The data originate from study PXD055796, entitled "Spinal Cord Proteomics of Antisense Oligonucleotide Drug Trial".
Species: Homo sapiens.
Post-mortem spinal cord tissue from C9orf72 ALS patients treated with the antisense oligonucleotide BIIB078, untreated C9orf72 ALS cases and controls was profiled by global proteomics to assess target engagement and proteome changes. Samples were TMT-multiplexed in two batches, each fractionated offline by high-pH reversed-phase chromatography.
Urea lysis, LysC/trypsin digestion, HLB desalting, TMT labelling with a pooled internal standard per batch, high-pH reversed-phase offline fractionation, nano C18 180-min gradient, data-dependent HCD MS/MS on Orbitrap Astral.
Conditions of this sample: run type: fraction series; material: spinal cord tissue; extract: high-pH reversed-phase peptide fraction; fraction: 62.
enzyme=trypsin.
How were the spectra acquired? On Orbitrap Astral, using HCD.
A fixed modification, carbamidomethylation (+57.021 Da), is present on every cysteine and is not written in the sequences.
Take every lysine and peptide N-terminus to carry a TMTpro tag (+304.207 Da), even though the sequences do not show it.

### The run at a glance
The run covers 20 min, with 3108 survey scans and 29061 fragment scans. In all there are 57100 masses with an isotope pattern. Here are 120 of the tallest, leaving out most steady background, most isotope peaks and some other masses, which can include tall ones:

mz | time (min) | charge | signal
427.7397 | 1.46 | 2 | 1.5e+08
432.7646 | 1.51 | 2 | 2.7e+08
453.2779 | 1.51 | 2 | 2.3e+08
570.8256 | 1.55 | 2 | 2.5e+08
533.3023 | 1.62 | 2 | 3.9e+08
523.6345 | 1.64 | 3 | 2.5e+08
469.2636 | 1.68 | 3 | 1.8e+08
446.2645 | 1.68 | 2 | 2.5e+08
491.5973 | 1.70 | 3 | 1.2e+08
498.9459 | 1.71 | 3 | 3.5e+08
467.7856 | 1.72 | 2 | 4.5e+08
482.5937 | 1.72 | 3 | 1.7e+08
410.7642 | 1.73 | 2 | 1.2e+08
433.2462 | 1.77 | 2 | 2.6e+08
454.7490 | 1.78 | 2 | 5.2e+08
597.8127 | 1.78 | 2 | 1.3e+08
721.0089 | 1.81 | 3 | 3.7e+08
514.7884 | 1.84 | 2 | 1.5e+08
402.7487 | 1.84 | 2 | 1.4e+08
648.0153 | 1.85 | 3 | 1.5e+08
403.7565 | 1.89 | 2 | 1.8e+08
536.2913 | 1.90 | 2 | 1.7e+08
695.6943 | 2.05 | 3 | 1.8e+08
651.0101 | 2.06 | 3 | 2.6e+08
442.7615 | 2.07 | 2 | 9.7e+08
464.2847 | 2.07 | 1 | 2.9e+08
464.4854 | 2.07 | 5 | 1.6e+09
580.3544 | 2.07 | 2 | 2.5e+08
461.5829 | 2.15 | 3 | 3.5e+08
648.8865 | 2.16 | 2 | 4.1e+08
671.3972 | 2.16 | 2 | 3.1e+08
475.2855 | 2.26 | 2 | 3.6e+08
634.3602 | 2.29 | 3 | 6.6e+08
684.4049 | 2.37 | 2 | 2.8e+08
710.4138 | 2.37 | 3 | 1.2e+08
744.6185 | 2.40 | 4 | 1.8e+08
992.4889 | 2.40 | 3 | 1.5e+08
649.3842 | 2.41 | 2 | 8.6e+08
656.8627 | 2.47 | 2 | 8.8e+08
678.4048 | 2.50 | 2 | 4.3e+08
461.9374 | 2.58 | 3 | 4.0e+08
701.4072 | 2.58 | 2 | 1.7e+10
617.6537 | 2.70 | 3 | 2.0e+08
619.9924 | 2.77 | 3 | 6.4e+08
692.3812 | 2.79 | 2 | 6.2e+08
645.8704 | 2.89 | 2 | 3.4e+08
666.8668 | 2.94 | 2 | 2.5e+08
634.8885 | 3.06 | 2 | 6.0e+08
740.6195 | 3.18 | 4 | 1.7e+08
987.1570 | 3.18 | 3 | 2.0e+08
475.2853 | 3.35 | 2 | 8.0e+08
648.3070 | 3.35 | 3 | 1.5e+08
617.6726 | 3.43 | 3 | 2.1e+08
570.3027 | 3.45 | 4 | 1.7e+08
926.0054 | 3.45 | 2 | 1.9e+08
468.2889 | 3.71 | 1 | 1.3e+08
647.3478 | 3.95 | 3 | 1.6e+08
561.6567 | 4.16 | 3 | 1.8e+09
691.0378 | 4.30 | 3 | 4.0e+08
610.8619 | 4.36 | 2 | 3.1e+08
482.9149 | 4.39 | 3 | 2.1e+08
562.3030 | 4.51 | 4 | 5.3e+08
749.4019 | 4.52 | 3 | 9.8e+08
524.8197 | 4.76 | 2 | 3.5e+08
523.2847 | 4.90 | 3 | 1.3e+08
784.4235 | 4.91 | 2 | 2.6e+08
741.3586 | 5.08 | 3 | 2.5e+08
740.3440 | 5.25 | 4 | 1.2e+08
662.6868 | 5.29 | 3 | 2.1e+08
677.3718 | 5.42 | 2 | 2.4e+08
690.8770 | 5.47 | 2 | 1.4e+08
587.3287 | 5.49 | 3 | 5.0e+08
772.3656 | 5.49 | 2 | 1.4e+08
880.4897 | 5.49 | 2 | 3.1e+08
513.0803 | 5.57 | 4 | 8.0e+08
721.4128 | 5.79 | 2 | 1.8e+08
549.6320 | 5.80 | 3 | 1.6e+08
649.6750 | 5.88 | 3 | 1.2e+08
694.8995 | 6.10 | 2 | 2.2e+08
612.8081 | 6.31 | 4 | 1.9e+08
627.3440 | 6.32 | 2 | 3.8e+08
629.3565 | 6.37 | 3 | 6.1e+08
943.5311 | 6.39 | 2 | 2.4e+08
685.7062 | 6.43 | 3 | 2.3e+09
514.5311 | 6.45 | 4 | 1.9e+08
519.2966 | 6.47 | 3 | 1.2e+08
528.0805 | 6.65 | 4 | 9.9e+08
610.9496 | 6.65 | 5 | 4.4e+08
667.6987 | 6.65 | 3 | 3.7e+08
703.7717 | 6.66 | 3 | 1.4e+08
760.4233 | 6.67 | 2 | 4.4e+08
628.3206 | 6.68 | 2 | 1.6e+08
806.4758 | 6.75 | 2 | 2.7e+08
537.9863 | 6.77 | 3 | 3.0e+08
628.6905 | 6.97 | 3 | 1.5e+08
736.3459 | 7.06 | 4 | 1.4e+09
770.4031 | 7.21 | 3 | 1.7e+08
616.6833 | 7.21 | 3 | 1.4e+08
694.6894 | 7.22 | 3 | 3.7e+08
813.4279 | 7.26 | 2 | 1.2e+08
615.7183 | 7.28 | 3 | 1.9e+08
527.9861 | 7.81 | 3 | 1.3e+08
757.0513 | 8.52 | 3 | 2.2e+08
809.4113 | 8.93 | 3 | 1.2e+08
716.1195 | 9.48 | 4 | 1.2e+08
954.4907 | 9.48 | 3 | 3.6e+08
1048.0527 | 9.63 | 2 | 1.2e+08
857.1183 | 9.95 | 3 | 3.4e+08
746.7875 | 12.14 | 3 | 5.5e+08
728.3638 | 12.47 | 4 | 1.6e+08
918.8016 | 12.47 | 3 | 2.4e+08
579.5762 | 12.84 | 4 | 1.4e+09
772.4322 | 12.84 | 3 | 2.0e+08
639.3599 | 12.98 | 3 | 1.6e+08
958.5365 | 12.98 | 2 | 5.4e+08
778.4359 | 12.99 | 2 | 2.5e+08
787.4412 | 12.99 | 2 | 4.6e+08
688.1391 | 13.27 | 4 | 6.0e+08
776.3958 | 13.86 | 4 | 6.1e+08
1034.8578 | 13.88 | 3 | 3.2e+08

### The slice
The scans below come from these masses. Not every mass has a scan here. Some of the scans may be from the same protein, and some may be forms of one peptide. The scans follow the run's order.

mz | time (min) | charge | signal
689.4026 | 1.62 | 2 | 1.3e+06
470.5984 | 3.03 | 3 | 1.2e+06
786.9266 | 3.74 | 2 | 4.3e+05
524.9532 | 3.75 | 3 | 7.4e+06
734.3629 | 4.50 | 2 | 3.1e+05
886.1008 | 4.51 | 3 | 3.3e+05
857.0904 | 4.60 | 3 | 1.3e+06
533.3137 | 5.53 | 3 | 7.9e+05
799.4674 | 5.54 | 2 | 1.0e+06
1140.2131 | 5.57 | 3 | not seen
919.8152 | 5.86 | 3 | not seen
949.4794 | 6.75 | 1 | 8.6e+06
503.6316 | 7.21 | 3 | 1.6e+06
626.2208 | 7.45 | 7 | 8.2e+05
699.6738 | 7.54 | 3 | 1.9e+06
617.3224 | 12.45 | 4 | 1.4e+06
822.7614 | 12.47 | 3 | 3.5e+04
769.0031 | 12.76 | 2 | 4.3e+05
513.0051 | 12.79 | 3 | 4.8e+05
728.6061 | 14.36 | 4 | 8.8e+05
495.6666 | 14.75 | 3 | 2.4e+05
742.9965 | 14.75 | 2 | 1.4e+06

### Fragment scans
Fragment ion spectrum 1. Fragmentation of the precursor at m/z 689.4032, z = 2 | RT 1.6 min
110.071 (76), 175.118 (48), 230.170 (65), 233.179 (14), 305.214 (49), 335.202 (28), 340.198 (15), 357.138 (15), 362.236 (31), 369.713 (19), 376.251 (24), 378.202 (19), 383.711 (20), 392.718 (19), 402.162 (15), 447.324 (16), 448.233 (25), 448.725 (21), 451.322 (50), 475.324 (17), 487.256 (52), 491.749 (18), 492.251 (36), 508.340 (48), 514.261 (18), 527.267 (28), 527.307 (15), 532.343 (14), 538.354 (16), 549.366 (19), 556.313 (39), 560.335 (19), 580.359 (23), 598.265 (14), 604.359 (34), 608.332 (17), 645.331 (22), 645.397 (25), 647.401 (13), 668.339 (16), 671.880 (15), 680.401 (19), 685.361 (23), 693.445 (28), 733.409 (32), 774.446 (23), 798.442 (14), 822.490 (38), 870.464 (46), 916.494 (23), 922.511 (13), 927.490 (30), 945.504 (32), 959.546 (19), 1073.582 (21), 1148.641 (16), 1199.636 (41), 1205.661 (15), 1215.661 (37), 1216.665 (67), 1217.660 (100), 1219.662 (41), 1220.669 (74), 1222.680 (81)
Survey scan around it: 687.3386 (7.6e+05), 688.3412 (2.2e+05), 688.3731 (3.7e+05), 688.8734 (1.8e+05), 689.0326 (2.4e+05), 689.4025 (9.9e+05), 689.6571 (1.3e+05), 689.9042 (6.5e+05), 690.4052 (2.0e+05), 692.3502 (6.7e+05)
Sequence: GIEEHGK
ID confidence: 99%
Fragment ions: {"y1": 451.322, "y2": 508.340, "y3": 645.397, "y4": 774.446, "b1": 362.236, "b2": 475.324, "b3": 604.359, "b4": 733.409, "b5": 870.464, "b6": 927.490, "a2": 447.324, "precursor-H2O++": 680.401, "Imm-H": 110.071, "intact tag": 305.214}

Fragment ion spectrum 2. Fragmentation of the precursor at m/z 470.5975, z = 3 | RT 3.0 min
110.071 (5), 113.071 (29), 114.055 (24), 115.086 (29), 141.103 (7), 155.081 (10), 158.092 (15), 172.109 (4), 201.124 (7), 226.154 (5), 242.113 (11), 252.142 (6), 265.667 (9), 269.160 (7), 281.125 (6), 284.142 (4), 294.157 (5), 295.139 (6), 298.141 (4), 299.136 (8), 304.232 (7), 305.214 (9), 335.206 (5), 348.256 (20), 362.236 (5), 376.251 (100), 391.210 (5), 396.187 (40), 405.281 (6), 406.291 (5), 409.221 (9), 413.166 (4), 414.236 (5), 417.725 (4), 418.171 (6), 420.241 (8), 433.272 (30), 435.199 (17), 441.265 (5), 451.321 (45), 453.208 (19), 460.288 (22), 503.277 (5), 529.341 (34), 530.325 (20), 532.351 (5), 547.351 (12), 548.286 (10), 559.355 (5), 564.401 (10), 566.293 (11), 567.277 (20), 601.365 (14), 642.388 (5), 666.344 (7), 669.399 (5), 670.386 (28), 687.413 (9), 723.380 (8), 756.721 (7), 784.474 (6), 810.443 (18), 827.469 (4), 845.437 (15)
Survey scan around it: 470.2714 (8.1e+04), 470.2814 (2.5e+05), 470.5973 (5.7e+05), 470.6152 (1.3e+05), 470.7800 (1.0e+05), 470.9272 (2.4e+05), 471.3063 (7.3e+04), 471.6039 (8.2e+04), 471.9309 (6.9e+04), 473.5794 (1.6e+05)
Sequence: DM(+15.99)VGQVAITR
ID confidence: 99%
Fragment ions: {"y4": 460.288, "y5": 559.355, "y6": 687.413, "b1": 420.241, "b2": 567.277, "b3": 666.344, "y1-NH3": 158.092, "y6-H2O": 669.399, "y6-NH3": 670.386, "y6-H2O++": 335.206, "b2-CH4SO": 503.277, "intact tag": 305.214}

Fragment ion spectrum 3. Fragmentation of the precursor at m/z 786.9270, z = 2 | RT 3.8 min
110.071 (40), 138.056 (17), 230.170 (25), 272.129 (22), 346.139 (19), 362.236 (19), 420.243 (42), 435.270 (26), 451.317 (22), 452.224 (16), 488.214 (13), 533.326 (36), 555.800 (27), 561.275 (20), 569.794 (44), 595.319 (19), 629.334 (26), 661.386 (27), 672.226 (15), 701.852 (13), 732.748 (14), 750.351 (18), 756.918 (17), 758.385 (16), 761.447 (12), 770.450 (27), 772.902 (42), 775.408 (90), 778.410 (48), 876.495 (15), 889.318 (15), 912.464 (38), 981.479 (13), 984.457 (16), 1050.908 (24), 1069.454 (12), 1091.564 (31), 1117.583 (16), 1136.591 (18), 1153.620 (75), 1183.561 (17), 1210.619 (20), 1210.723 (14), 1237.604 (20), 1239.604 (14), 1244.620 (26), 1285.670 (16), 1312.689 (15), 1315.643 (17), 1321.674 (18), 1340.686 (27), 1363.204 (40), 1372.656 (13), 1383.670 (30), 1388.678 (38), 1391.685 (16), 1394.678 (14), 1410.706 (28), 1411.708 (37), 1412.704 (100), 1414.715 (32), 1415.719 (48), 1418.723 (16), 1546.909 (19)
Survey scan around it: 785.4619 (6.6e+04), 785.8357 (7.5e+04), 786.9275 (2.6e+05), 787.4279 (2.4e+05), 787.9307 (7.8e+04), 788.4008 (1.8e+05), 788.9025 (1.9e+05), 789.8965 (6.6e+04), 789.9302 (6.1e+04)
Sequence: DLQHPNEFIR
ID confidence: 99%
Fragment ions: {"y3": 435.270, "y6": 775.408, "y7": 912.464, "y9": 1153.620, "b1": 420.243, "b2": 533.326, "b3": 661.386, "b7++": 569.794, "b8": 1285.670, "y6-NH3": 758.385, "y9-NH3": 1136.591, "b7-NH3++": 561.275, "precursor-NH3++": 778.410, "internal-PNEF": 488.214, "Imm-H": 110.071}

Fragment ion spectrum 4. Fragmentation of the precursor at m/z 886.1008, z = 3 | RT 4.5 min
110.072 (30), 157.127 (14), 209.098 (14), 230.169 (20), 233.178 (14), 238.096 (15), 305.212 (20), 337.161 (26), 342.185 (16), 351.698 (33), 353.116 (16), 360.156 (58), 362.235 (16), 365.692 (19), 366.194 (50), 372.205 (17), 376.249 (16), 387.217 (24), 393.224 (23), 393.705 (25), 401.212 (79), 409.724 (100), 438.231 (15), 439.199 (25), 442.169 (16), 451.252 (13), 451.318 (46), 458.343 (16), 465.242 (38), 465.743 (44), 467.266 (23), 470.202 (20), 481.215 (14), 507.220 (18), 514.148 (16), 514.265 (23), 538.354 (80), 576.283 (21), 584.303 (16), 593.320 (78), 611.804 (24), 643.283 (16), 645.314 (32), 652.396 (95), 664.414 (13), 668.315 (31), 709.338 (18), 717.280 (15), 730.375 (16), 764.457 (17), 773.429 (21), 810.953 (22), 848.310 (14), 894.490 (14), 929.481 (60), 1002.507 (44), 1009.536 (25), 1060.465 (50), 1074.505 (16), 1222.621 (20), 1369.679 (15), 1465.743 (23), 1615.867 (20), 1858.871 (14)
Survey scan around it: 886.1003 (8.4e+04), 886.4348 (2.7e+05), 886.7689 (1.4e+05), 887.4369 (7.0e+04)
Sequence: SNSHAQPFDFPDDNQNSK
ID confidence: 99%
Fragment ions: {"y1": 451.318, "y2": 538.354, "y3": 652.396, "y5": 894.490, "y6": 1009.536, "b3": 593.320, "b4": 730.375, "b4++": 365.692, "b5++": 401.212, "b6": 929.481, "b6++": 465.242, "b10-H2O++": 709.338, "internal-HAQ": 337.161, "internal-PFD": 360.156, "internal-PFDF": 507.220, "Imm-H": 110.072, "intact tag": 305.212, "b6++ 13C": 465.743}

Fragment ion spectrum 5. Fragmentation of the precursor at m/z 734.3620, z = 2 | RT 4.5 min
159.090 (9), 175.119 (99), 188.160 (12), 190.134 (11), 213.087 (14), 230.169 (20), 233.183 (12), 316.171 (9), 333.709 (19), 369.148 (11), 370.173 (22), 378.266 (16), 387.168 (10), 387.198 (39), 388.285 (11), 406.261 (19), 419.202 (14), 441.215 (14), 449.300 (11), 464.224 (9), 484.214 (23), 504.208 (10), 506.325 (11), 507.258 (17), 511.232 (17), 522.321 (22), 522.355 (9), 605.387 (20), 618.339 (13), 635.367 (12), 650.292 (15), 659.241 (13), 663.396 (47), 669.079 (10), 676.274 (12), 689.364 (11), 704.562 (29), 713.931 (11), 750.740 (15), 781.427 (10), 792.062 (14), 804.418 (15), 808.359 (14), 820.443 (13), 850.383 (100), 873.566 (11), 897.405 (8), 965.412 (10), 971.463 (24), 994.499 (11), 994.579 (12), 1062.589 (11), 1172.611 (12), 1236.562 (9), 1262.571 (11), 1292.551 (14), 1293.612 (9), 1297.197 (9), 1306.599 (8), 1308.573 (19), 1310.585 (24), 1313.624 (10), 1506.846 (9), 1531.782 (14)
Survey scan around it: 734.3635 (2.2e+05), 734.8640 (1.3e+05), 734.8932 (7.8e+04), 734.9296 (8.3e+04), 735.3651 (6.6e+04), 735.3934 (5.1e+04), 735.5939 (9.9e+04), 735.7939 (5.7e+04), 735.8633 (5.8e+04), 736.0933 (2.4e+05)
Sequence: TPDWYNPDR
ID confidence: 99%
Fragment ions: {"y1": 175.119, "y3": 387.198, "y6": 850.383, "y7": 965.412, "b1": 406.261, "b3": 618.339, "b4": 804.418, "b8": 1293.612, "y3-NH3": 370.173, "y4-NH3": 484.214, "a1": 378.266, "internal-PDWYN": 676.274, "Imm-W": 159.090}

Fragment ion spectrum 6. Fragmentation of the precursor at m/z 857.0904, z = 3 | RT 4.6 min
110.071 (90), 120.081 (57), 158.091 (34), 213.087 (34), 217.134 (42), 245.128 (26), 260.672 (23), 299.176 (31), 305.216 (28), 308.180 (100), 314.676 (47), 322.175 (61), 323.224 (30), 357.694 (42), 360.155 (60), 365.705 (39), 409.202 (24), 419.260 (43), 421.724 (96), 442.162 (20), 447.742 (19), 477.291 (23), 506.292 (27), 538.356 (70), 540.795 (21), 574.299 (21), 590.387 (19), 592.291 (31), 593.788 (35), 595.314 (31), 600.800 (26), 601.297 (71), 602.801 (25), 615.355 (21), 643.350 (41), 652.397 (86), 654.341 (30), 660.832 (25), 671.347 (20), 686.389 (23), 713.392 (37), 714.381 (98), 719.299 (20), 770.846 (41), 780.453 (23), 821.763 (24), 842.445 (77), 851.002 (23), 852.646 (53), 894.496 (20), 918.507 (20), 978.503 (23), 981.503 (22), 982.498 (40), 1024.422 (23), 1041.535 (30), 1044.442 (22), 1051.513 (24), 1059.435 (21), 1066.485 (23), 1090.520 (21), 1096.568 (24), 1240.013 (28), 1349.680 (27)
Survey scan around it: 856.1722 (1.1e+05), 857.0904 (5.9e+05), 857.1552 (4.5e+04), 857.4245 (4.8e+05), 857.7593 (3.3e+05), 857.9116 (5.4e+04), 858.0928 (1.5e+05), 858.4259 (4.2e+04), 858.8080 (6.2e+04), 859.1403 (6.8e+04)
Against scan 4, this peptide measures about 87.03 Da lighter. The peaks in common include scan 4's y2, y3 and y5. Moved by the same mass, divided by the ion's charge: scan 4's b3 to 506.292 (b2 here), b4 to 643.350 (b3 here), b4++ to 322.175 (b3++ here), b5++ to 357.694 (b4++ here), b6 to 842.445 (b5 here).
Sequence: NSHAQPFDFPDDNQNSK
ID confidence: 99%
Fragment ions: {"y2": 538.356, "y3": 652.397, "y4": 780.453, "y5": 894.496, "b1": 419.260, "b2": 506.292, "b3": 643.350, "b3++": 322.175, "b4": 714.381, "b4++": 357.694, "b5": 842.445, "b5++": 421.724, "b8++": 601.297, "y2-H2O++": 260.672, "y8-NH3++": 602.801, "b8-H2O++": 592.291, "a3": 615.355, "a4": 686.389, "internal-PD": 213.087, "internal-PF-CO": 217.134, "internal-PF": 245.128, "internal-PFD": 360.155, "internal-PFDFPD": 719.299, "Imm-H": 110.071, "Imm-F": 120.081, "intact tag": 305.216}

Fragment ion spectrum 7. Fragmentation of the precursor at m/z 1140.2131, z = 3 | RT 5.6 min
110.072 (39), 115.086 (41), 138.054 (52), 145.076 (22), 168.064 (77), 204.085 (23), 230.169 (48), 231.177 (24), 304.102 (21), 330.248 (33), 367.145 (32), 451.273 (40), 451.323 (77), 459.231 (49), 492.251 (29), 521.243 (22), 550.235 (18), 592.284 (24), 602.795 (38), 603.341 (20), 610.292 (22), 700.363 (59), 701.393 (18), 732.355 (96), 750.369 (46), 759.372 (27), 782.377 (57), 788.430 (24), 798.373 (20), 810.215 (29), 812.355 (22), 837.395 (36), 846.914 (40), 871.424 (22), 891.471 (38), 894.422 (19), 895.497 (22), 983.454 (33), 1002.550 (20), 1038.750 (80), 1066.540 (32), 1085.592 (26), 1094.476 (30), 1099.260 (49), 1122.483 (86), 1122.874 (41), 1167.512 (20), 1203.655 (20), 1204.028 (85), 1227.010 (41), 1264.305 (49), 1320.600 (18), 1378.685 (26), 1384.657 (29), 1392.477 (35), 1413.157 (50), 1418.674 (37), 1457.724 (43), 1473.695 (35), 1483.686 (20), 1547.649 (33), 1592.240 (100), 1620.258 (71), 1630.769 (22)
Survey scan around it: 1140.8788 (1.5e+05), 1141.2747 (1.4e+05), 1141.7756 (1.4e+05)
Sequence: M(+15.99)GQAGSTISNSHAQPFDFPDDNQNSK with an M+1 precursor
ID confidence: 50%
Fragment ions: {"y1": 451.323, "y10": 1483.686, "y11": 1630.769, "b8": 1066.540, "b15++": 894.422, "y8-NH3++": 602.795, "y18-H2O++": 1167.512, "b8-CH4SO": 1002.550, "b12-H2O": 1473.695, "b14-NH3++": 837.395, "Imm-H": 110.072}

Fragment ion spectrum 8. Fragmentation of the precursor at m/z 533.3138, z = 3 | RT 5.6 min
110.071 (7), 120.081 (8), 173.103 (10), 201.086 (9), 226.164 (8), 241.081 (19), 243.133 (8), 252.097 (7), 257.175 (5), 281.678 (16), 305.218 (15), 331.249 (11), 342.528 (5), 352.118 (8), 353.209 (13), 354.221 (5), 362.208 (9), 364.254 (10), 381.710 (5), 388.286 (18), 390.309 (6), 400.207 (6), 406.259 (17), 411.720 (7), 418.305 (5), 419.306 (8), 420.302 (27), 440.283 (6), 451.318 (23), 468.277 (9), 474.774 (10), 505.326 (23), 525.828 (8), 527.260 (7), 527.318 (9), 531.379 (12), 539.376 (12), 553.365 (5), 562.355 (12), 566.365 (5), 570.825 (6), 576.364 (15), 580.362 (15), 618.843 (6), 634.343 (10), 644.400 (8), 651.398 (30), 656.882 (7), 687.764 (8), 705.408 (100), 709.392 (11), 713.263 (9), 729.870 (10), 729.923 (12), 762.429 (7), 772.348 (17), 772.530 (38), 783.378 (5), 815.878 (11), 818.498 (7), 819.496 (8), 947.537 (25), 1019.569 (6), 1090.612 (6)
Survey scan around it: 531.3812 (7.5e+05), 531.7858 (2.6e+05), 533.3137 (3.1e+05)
Sequence: TVAELEAEK
ID confidence: 99%
Fragment ions: {"y1": 451.318, "y1++": 226.164, "y2": 580.362, "y3": 651.398, "b1": 406.259, "b2": 505.326, "b3": 576.364, "b4": 705.408, "b5": 818.498, "b6": 947.537, "y2-H2O": 562.355, "y2-H2O++": 281.678, "y4-H2O": 762.429, "precursor-H2O+++": 527.318}

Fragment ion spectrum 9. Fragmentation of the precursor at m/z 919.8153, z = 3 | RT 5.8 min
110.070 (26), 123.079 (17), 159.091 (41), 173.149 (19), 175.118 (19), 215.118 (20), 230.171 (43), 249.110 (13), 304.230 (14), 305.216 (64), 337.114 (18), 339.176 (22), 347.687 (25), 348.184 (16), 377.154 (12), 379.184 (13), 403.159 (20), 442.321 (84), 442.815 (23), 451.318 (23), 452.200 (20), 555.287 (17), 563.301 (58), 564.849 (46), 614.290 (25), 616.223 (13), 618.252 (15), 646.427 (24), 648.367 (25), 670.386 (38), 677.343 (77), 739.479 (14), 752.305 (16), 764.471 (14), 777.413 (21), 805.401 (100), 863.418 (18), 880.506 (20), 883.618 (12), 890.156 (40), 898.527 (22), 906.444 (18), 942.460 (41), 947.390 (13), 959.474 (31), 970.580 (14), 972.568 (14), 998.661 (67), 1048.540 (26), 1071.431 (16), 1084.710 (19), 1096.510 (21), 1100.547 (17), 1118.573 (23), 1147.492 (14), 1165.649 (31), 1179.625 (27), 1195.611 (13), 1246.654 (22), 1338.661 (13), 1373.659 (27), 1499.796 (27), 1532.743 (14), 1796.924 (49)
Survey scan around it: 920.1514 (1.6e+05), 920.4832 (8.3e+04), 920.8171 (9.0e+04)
Sequence: EENQPGWLCPDEDKK
ID confidence: 99%
Fragment ions: {"y1": 451.318, "y2": 883.618, "y2++": 442.321, "y3": 998.661, "y6++": 670.386, "y7": 1499.796, "b2": 563.301, "b3": 677.343, "b4": 805.401, "b6": 959.474, "b6-NH3": 942.460, "Imm-W": 159.091, "intact tag": 305.216}

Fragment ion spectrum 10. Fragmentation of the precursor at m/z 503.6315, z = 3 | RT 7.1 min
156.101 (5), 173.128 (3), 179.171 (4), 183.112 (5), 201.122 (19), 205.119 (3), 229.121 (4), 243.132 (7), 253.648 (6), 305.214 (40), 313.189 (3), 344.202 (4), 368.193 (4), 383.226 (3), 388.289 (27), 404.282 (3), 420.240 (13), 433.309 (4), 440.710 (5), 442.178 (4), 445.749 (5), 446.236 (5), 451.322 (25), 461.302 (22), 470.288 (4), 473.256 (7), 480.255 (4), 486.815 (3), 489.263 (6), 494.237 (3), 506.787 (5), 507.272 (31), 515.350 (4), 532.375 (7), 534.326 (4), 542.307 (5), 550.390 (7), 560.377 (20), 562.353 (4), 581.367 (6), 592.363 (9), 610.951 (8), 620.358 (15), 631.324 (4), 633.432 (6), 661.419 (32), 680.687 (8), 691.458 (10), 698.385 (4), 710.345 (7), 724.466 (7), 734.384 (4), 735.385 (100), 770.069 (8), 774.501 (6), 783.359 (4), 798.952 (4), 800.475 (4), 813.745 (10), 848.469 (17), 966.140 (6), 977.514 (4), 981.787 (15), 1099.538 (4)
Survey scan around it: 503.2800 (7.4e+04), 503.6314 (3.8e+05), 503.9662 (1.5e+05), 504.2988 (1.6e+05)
Sequence: DSLDIE(-18.01)VK
ID confidence: 90%
Fragment ions: {"y1": 451.322, "y2": 550.390, "y3": 661.419, "y4": 774.501, "b1": 420.240, "b2": 507.272, "b3": 620.358, "b4": 735.385, "b5": 848.469, "y1-H2O": 433.309, "y2-H2O": 532.375, "b2-H2O": 489.263, "a3": 592.363, "internal-SL-CO": 173.128, "internal-SL-H2O": 183.112, "internal-SL": 201.122, "intact tag": 305.214}

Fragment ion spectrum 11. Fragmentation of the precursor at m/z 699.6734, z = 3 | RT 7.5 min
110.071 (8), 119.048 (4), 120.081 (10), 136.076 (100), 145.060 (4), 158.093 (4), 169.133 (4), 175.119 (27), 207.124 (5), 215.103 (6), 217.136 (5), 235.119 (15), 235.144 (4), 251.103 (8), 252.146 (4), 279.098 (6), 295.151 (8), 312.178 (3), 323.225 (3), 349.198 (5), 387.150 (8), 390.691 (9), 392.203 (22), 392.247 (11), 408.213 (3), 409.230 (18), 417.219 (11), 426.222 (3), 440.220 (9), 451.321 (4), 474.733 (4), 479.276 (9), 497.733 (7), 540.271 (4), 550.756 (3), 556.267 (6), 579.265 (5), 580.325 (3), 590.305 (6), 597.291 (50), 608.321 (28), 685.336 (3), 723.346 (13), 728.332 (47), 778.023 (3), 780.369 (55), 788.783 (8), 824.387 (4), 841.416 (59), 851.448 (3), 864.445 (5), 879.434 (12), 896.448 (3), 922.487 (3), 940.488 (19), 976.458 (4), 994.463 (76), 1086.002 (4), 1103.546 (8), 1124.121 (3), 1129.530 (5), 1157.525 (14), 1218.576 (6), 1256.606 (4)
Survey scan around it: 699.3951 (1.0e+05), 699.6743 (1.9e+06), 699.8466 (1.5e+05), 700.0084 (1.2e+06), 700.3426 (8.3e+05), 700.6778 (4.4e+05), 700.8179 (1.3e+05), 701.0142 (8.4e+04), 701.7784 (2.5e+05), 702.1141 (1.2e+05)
Sequence: SSEN(+0.98)GVDYVIMGMPHR
ID confidence: 99%
Fragment ions: {"y1": 175.119, "y2": 312.178, "y3": 409.230, "y4": 540.271, "y5": 597.291, "y6": 728.332, "y7": 841.416, "y8": 940.488, "y9": 1103.546, "y10": 1218.576, "b1": 392.247, "b2": 479.276, "b3": 608.321, "b4": 723.346, "b5": 780.369, "b6": 879.434, "b7": 994.463, "b8": 1157.525, "b9": 1256.606, "y1-NH3": 158.093, "y2-NH3": 295.151, "y3-NH3": 392.203, "y7-NH3": 824.387, "b3-H2O": 590.305, "b7-H2O": 976.458, "a3": 580.325, "a8": 1129.530, "internal-PH-CO": 207.124, "internal-VD": 215.103, "internal-PH": 235.119, "internal-DY-CO": 251.103, "internal-DY": 279.098, "internal-N(+0.98)GVD": 387.150, "Imm-H": 110.071, "Imm-Y": 136.076}

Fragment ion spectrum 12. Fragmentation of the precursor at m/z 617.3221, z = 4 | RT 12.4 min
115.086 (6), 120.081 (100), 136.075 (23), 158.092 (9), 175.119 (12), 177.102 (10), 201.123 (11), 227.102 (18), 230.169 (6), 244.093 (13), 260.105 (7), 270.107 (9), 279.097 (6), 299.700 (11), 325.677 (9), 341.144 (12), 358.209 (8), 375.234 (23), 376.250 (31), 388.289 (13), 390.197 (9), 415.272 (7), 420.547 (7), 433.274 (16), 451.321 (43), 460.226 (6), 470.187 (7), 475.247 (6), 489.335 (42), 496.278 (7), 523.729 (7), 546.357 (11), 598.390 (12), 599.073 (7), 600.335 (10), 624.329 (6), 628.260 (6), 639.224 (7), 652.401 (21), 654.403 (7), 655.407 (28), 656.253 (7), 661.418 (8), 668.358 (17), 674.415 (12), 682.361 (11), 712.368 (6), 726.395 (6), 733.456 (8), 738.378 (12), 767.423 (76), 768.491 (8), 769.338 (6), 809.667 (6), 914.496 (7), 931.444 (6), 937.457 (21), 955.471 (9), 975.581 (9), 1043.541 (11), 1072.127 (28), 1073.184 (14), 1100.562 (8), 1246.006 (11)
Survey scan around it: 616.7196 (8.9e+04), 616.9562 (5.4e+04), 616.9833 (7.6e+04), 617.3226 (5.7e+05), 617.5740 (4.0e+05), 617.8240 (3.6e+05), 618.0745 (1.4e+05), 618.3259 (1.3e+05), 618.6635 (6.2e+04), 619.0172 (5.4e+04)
Sequence: ALYDFEPENEGELGFK
ID confidence: 99%
Fragment ions: {"y1": 451.321, "y2": 598.390, "y2++": 299.700, "y3": 655.407, "y4": 768.491, "y10++": 712.368, "b1": 376.250, "b2": 489.335, "b3": 652.401, "b4": 767.423, "b5": 914.496, "b6": 1043.541, "internal-EP": 227.102, "internal-EN": 244.093, "internal-YD": 279.097, "internal-PEN": 341.144, "internal-EPEN": 470.187, "internal-PENEGE": 656.253, "Imm-F": 120.081, "Imm-Y": 136.075}

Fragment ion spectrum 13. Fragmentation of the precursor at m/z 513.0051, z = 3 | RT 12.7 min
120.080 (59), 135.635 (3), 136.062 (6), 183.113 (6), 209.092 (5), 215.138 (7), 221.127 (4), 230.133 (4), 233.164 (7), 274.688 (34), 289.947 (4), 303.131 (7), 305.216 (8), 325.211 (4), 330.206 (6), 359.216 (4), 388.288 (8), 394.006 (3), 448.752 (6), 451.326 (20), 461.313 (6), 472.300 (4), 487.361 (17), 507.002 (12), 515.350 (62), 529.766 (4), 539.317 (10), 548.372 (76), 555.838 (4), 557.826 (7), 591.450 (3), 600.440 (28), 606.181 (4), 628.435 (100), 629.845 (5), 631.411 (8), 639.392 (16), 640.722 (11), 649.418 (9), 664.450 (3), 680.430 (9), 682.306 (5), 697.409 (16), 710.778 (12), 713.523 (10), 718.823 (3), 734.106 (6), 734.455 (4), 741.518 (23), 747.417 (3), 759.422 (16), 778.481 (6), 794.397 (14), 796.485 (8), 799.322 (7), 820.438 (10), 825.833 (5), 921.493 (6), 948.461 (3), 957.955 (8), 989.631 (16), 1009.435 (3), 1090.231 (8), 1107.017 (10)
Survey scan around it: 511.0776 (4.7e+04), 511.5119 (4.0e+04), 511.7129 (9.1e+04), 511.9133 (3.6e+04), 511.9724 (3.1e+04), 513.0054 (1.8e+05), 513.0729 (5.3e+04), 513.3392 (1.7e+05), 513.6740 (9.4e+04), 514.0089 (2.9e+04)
Sequence: PLIIFTPK
ID confidence: 99%
Fragment ions: {"y2": 548.372, "y2++": 274.688, "y3": 649.418, "y3++": 325.211, "y4": 796.485, "b2": 515.350, "b3": 628.435, "b4": 741.518, "b6": 989.631, "y3-H2O": 631.411, "y4-H2O": 778.481, "a2": 487.361, "a3": 600.440, "a4": 713.523, "precursor-H2O+++": 507.002, "Imm-F": 120.080, "intact tag": 305.216}

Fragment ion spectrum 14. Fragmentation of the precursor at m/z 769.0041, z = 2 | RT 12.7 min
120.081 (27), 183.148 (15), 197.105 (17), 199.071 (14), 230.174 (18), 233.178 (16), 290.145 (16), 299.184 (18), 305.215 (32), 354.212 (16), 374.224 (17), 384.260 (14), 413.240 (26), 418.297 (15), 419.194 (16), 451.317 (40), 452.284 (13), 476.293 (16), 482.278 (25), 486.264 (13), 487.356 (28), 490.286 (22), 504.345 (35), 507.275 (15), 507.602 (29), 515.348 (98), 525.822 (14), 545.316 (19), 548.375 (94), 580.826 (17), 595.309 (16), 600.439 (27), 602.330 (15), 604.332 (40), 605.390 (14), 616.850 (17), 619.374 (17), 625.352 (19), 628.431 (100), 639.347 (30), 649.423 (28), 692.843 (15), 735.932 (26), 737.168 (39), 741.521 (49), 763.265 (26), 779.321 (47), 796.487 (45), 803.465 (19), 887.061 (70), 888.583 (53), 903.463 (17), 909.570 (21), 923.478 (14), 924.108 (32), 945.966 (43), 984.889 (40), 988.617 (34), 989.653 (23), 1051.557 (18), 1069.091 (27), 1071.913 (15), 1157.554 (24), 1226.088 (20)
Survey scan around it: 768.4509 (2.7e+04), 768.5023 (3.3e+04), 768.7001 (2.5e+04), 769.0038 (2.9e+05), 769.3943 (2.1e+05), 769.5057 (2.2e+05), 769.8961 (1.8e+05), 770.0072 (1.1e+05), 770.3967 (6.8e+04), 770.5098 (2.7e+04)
Same neutral mass as scan 13, in a different charge state and at about the same time. Shared peaks include scan 13's b2, b3, b4, b6, y2, y3 and y4.
Sequence: PLIIFTPK
ID confidence: 99%
Fragment ions: {"y1": 451.317, "y2": 548.375, "y3": 649.423, "y4": 796.487, "y5": 909.570, "b2": 515.348, "b3": 628.431, "b4": 741.521, "b5": 888.583, "b6": 989.653, "a2": 487.356, "a3": 600.439, "Imm-F": 120.081, "intact tag": 305.215}

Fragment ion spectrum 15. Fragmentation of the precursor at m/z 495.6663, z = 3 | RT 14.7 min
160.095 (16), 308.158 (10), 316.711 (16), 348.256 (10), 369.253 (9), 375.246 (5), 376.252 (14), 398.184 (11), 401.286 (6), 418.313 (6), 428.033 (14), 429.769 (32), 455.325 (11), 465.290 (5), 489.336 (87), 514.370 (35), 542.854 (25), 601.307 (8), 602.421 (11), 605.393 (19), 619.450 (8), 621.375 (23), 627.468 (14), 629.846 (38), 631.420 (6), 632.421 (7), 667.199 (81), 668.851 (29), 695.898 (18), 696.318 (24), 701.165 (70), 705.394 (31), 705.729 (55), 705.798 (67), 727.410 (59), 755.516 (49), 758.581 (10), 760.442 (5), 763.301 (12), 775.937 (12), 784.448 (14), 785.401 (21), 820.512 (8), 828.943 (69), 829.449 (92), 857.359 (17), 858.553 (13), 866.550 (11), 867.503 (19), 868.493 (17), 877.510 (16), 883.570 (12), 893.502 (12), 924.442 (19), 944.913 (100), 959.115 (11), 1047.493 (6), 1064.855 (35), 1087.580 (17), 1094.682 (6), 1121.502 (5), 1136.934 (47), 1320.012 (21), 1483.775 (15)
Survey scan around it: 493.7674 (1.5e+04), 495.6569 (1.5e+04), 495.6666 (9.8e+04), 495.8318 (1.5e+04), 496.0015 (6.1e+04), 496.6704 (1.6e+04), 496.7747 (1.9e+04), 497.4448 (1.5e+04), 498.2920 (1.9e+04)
Sequence: AILQQILLLR
ID confidence: 99%
Fragment ions: {"y3": 401.286, "y4": 514.370, "y6": 755.516, "y7": 883.570, "b1": 376.252, "b2": 489.336, "b3": 602.421, "y7-NH3": 866.550, "a1": 348.256}

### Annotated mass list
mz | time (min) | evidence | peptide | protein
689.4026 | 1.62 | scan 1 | GIEEHGK | GJA1
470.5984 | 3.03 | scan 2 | DM(+15.99)VGQVAITR | OGDH
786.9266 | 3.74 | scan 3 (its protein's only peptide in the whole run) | DLQHPNEFIR | COPB1 (rests on one peptide)
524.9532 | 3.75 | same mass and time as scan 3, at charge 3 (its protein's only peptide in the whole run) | DLQHPNEFIR | COPB1 (rests on one peptide)
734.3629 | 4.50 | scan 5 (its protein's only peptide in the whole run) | TPDWYNPDR | LY75 (rests on one peptide)
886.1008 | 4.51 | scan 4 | SNSHAQPFDFPDDNQNSK | GJA1
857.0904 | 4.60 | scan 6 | NSHAQPFDFPDDNQNSK | GJA1
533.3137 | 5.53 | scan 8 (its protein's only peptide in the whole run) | TVAELEAEK | NNT (rests on one peptide)
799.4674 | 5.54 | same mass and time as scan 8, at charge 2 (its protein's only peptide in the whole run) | TVAELEAEK | NNT (rests on one peptide)
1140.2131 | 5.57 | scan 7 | M(+15.99)GQAGSTISNSHAQPFDFPDDNQNSK with an M+1 precursor (only a guess) | GJA1, if the peptide is right
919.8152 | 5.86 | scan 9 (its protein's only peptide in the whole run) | EENQPGWLCPDEDKK | ARHGEF10L (rests on one peptide)
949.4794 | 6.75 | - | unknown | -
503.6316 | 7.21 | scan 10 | DSLDIE(-18.01)VK | SH3GL2 (or a close relative)
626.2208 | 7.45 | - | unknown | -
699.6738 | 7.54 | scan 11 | SSEN(+0.98)GVDYVIMGMPHR | OGDH
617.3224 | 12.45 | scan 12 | ALYDFEPENEGELGFK | SH3GL2
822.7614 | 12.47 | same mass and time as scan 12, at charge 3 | ALYDFEPENEGELGFK | SH3GL2
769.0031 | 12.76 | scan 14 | PLIIFTPK | OGDH (or a close relative)
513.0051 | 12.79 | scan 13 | PLIIFTPK | OGDH (or a close relative)
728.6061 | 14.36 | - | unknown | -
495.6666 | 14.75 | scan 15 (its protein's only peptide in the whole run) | AILQQILLLR | TBC1D1 (rests on one peptide)
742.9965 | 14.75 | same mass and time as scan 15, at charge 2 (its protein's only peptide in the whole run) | AILQQILLLR | TBC1D1 (rests on one peptide)

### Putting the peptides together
- Scans 1, 4 and 6: 3 peptides of Gap junction alpha-1 protein (GJA1, P17302). These scans cover residues 138-144 and 328-345 of its 382 residues. Scan 7 may belong here too.
- Scans 2, 11, 13 and 14: 3 peptides of 2-oxoglutarate dehydrogenase complex component E1 (OGDH, Q02218). These scans cover residues 297-312, 853-860 and 920-929 of its 1023 residues. 1 of the peptides could also come from a close relative.
- Scans 10 and 12: 2 peptides of Endophilin-A1 (SH3GL2, Q99962). These scans cover residues 129-136 and 297-312 of its 352 residues. 1 of the peptides could also come from a close relative.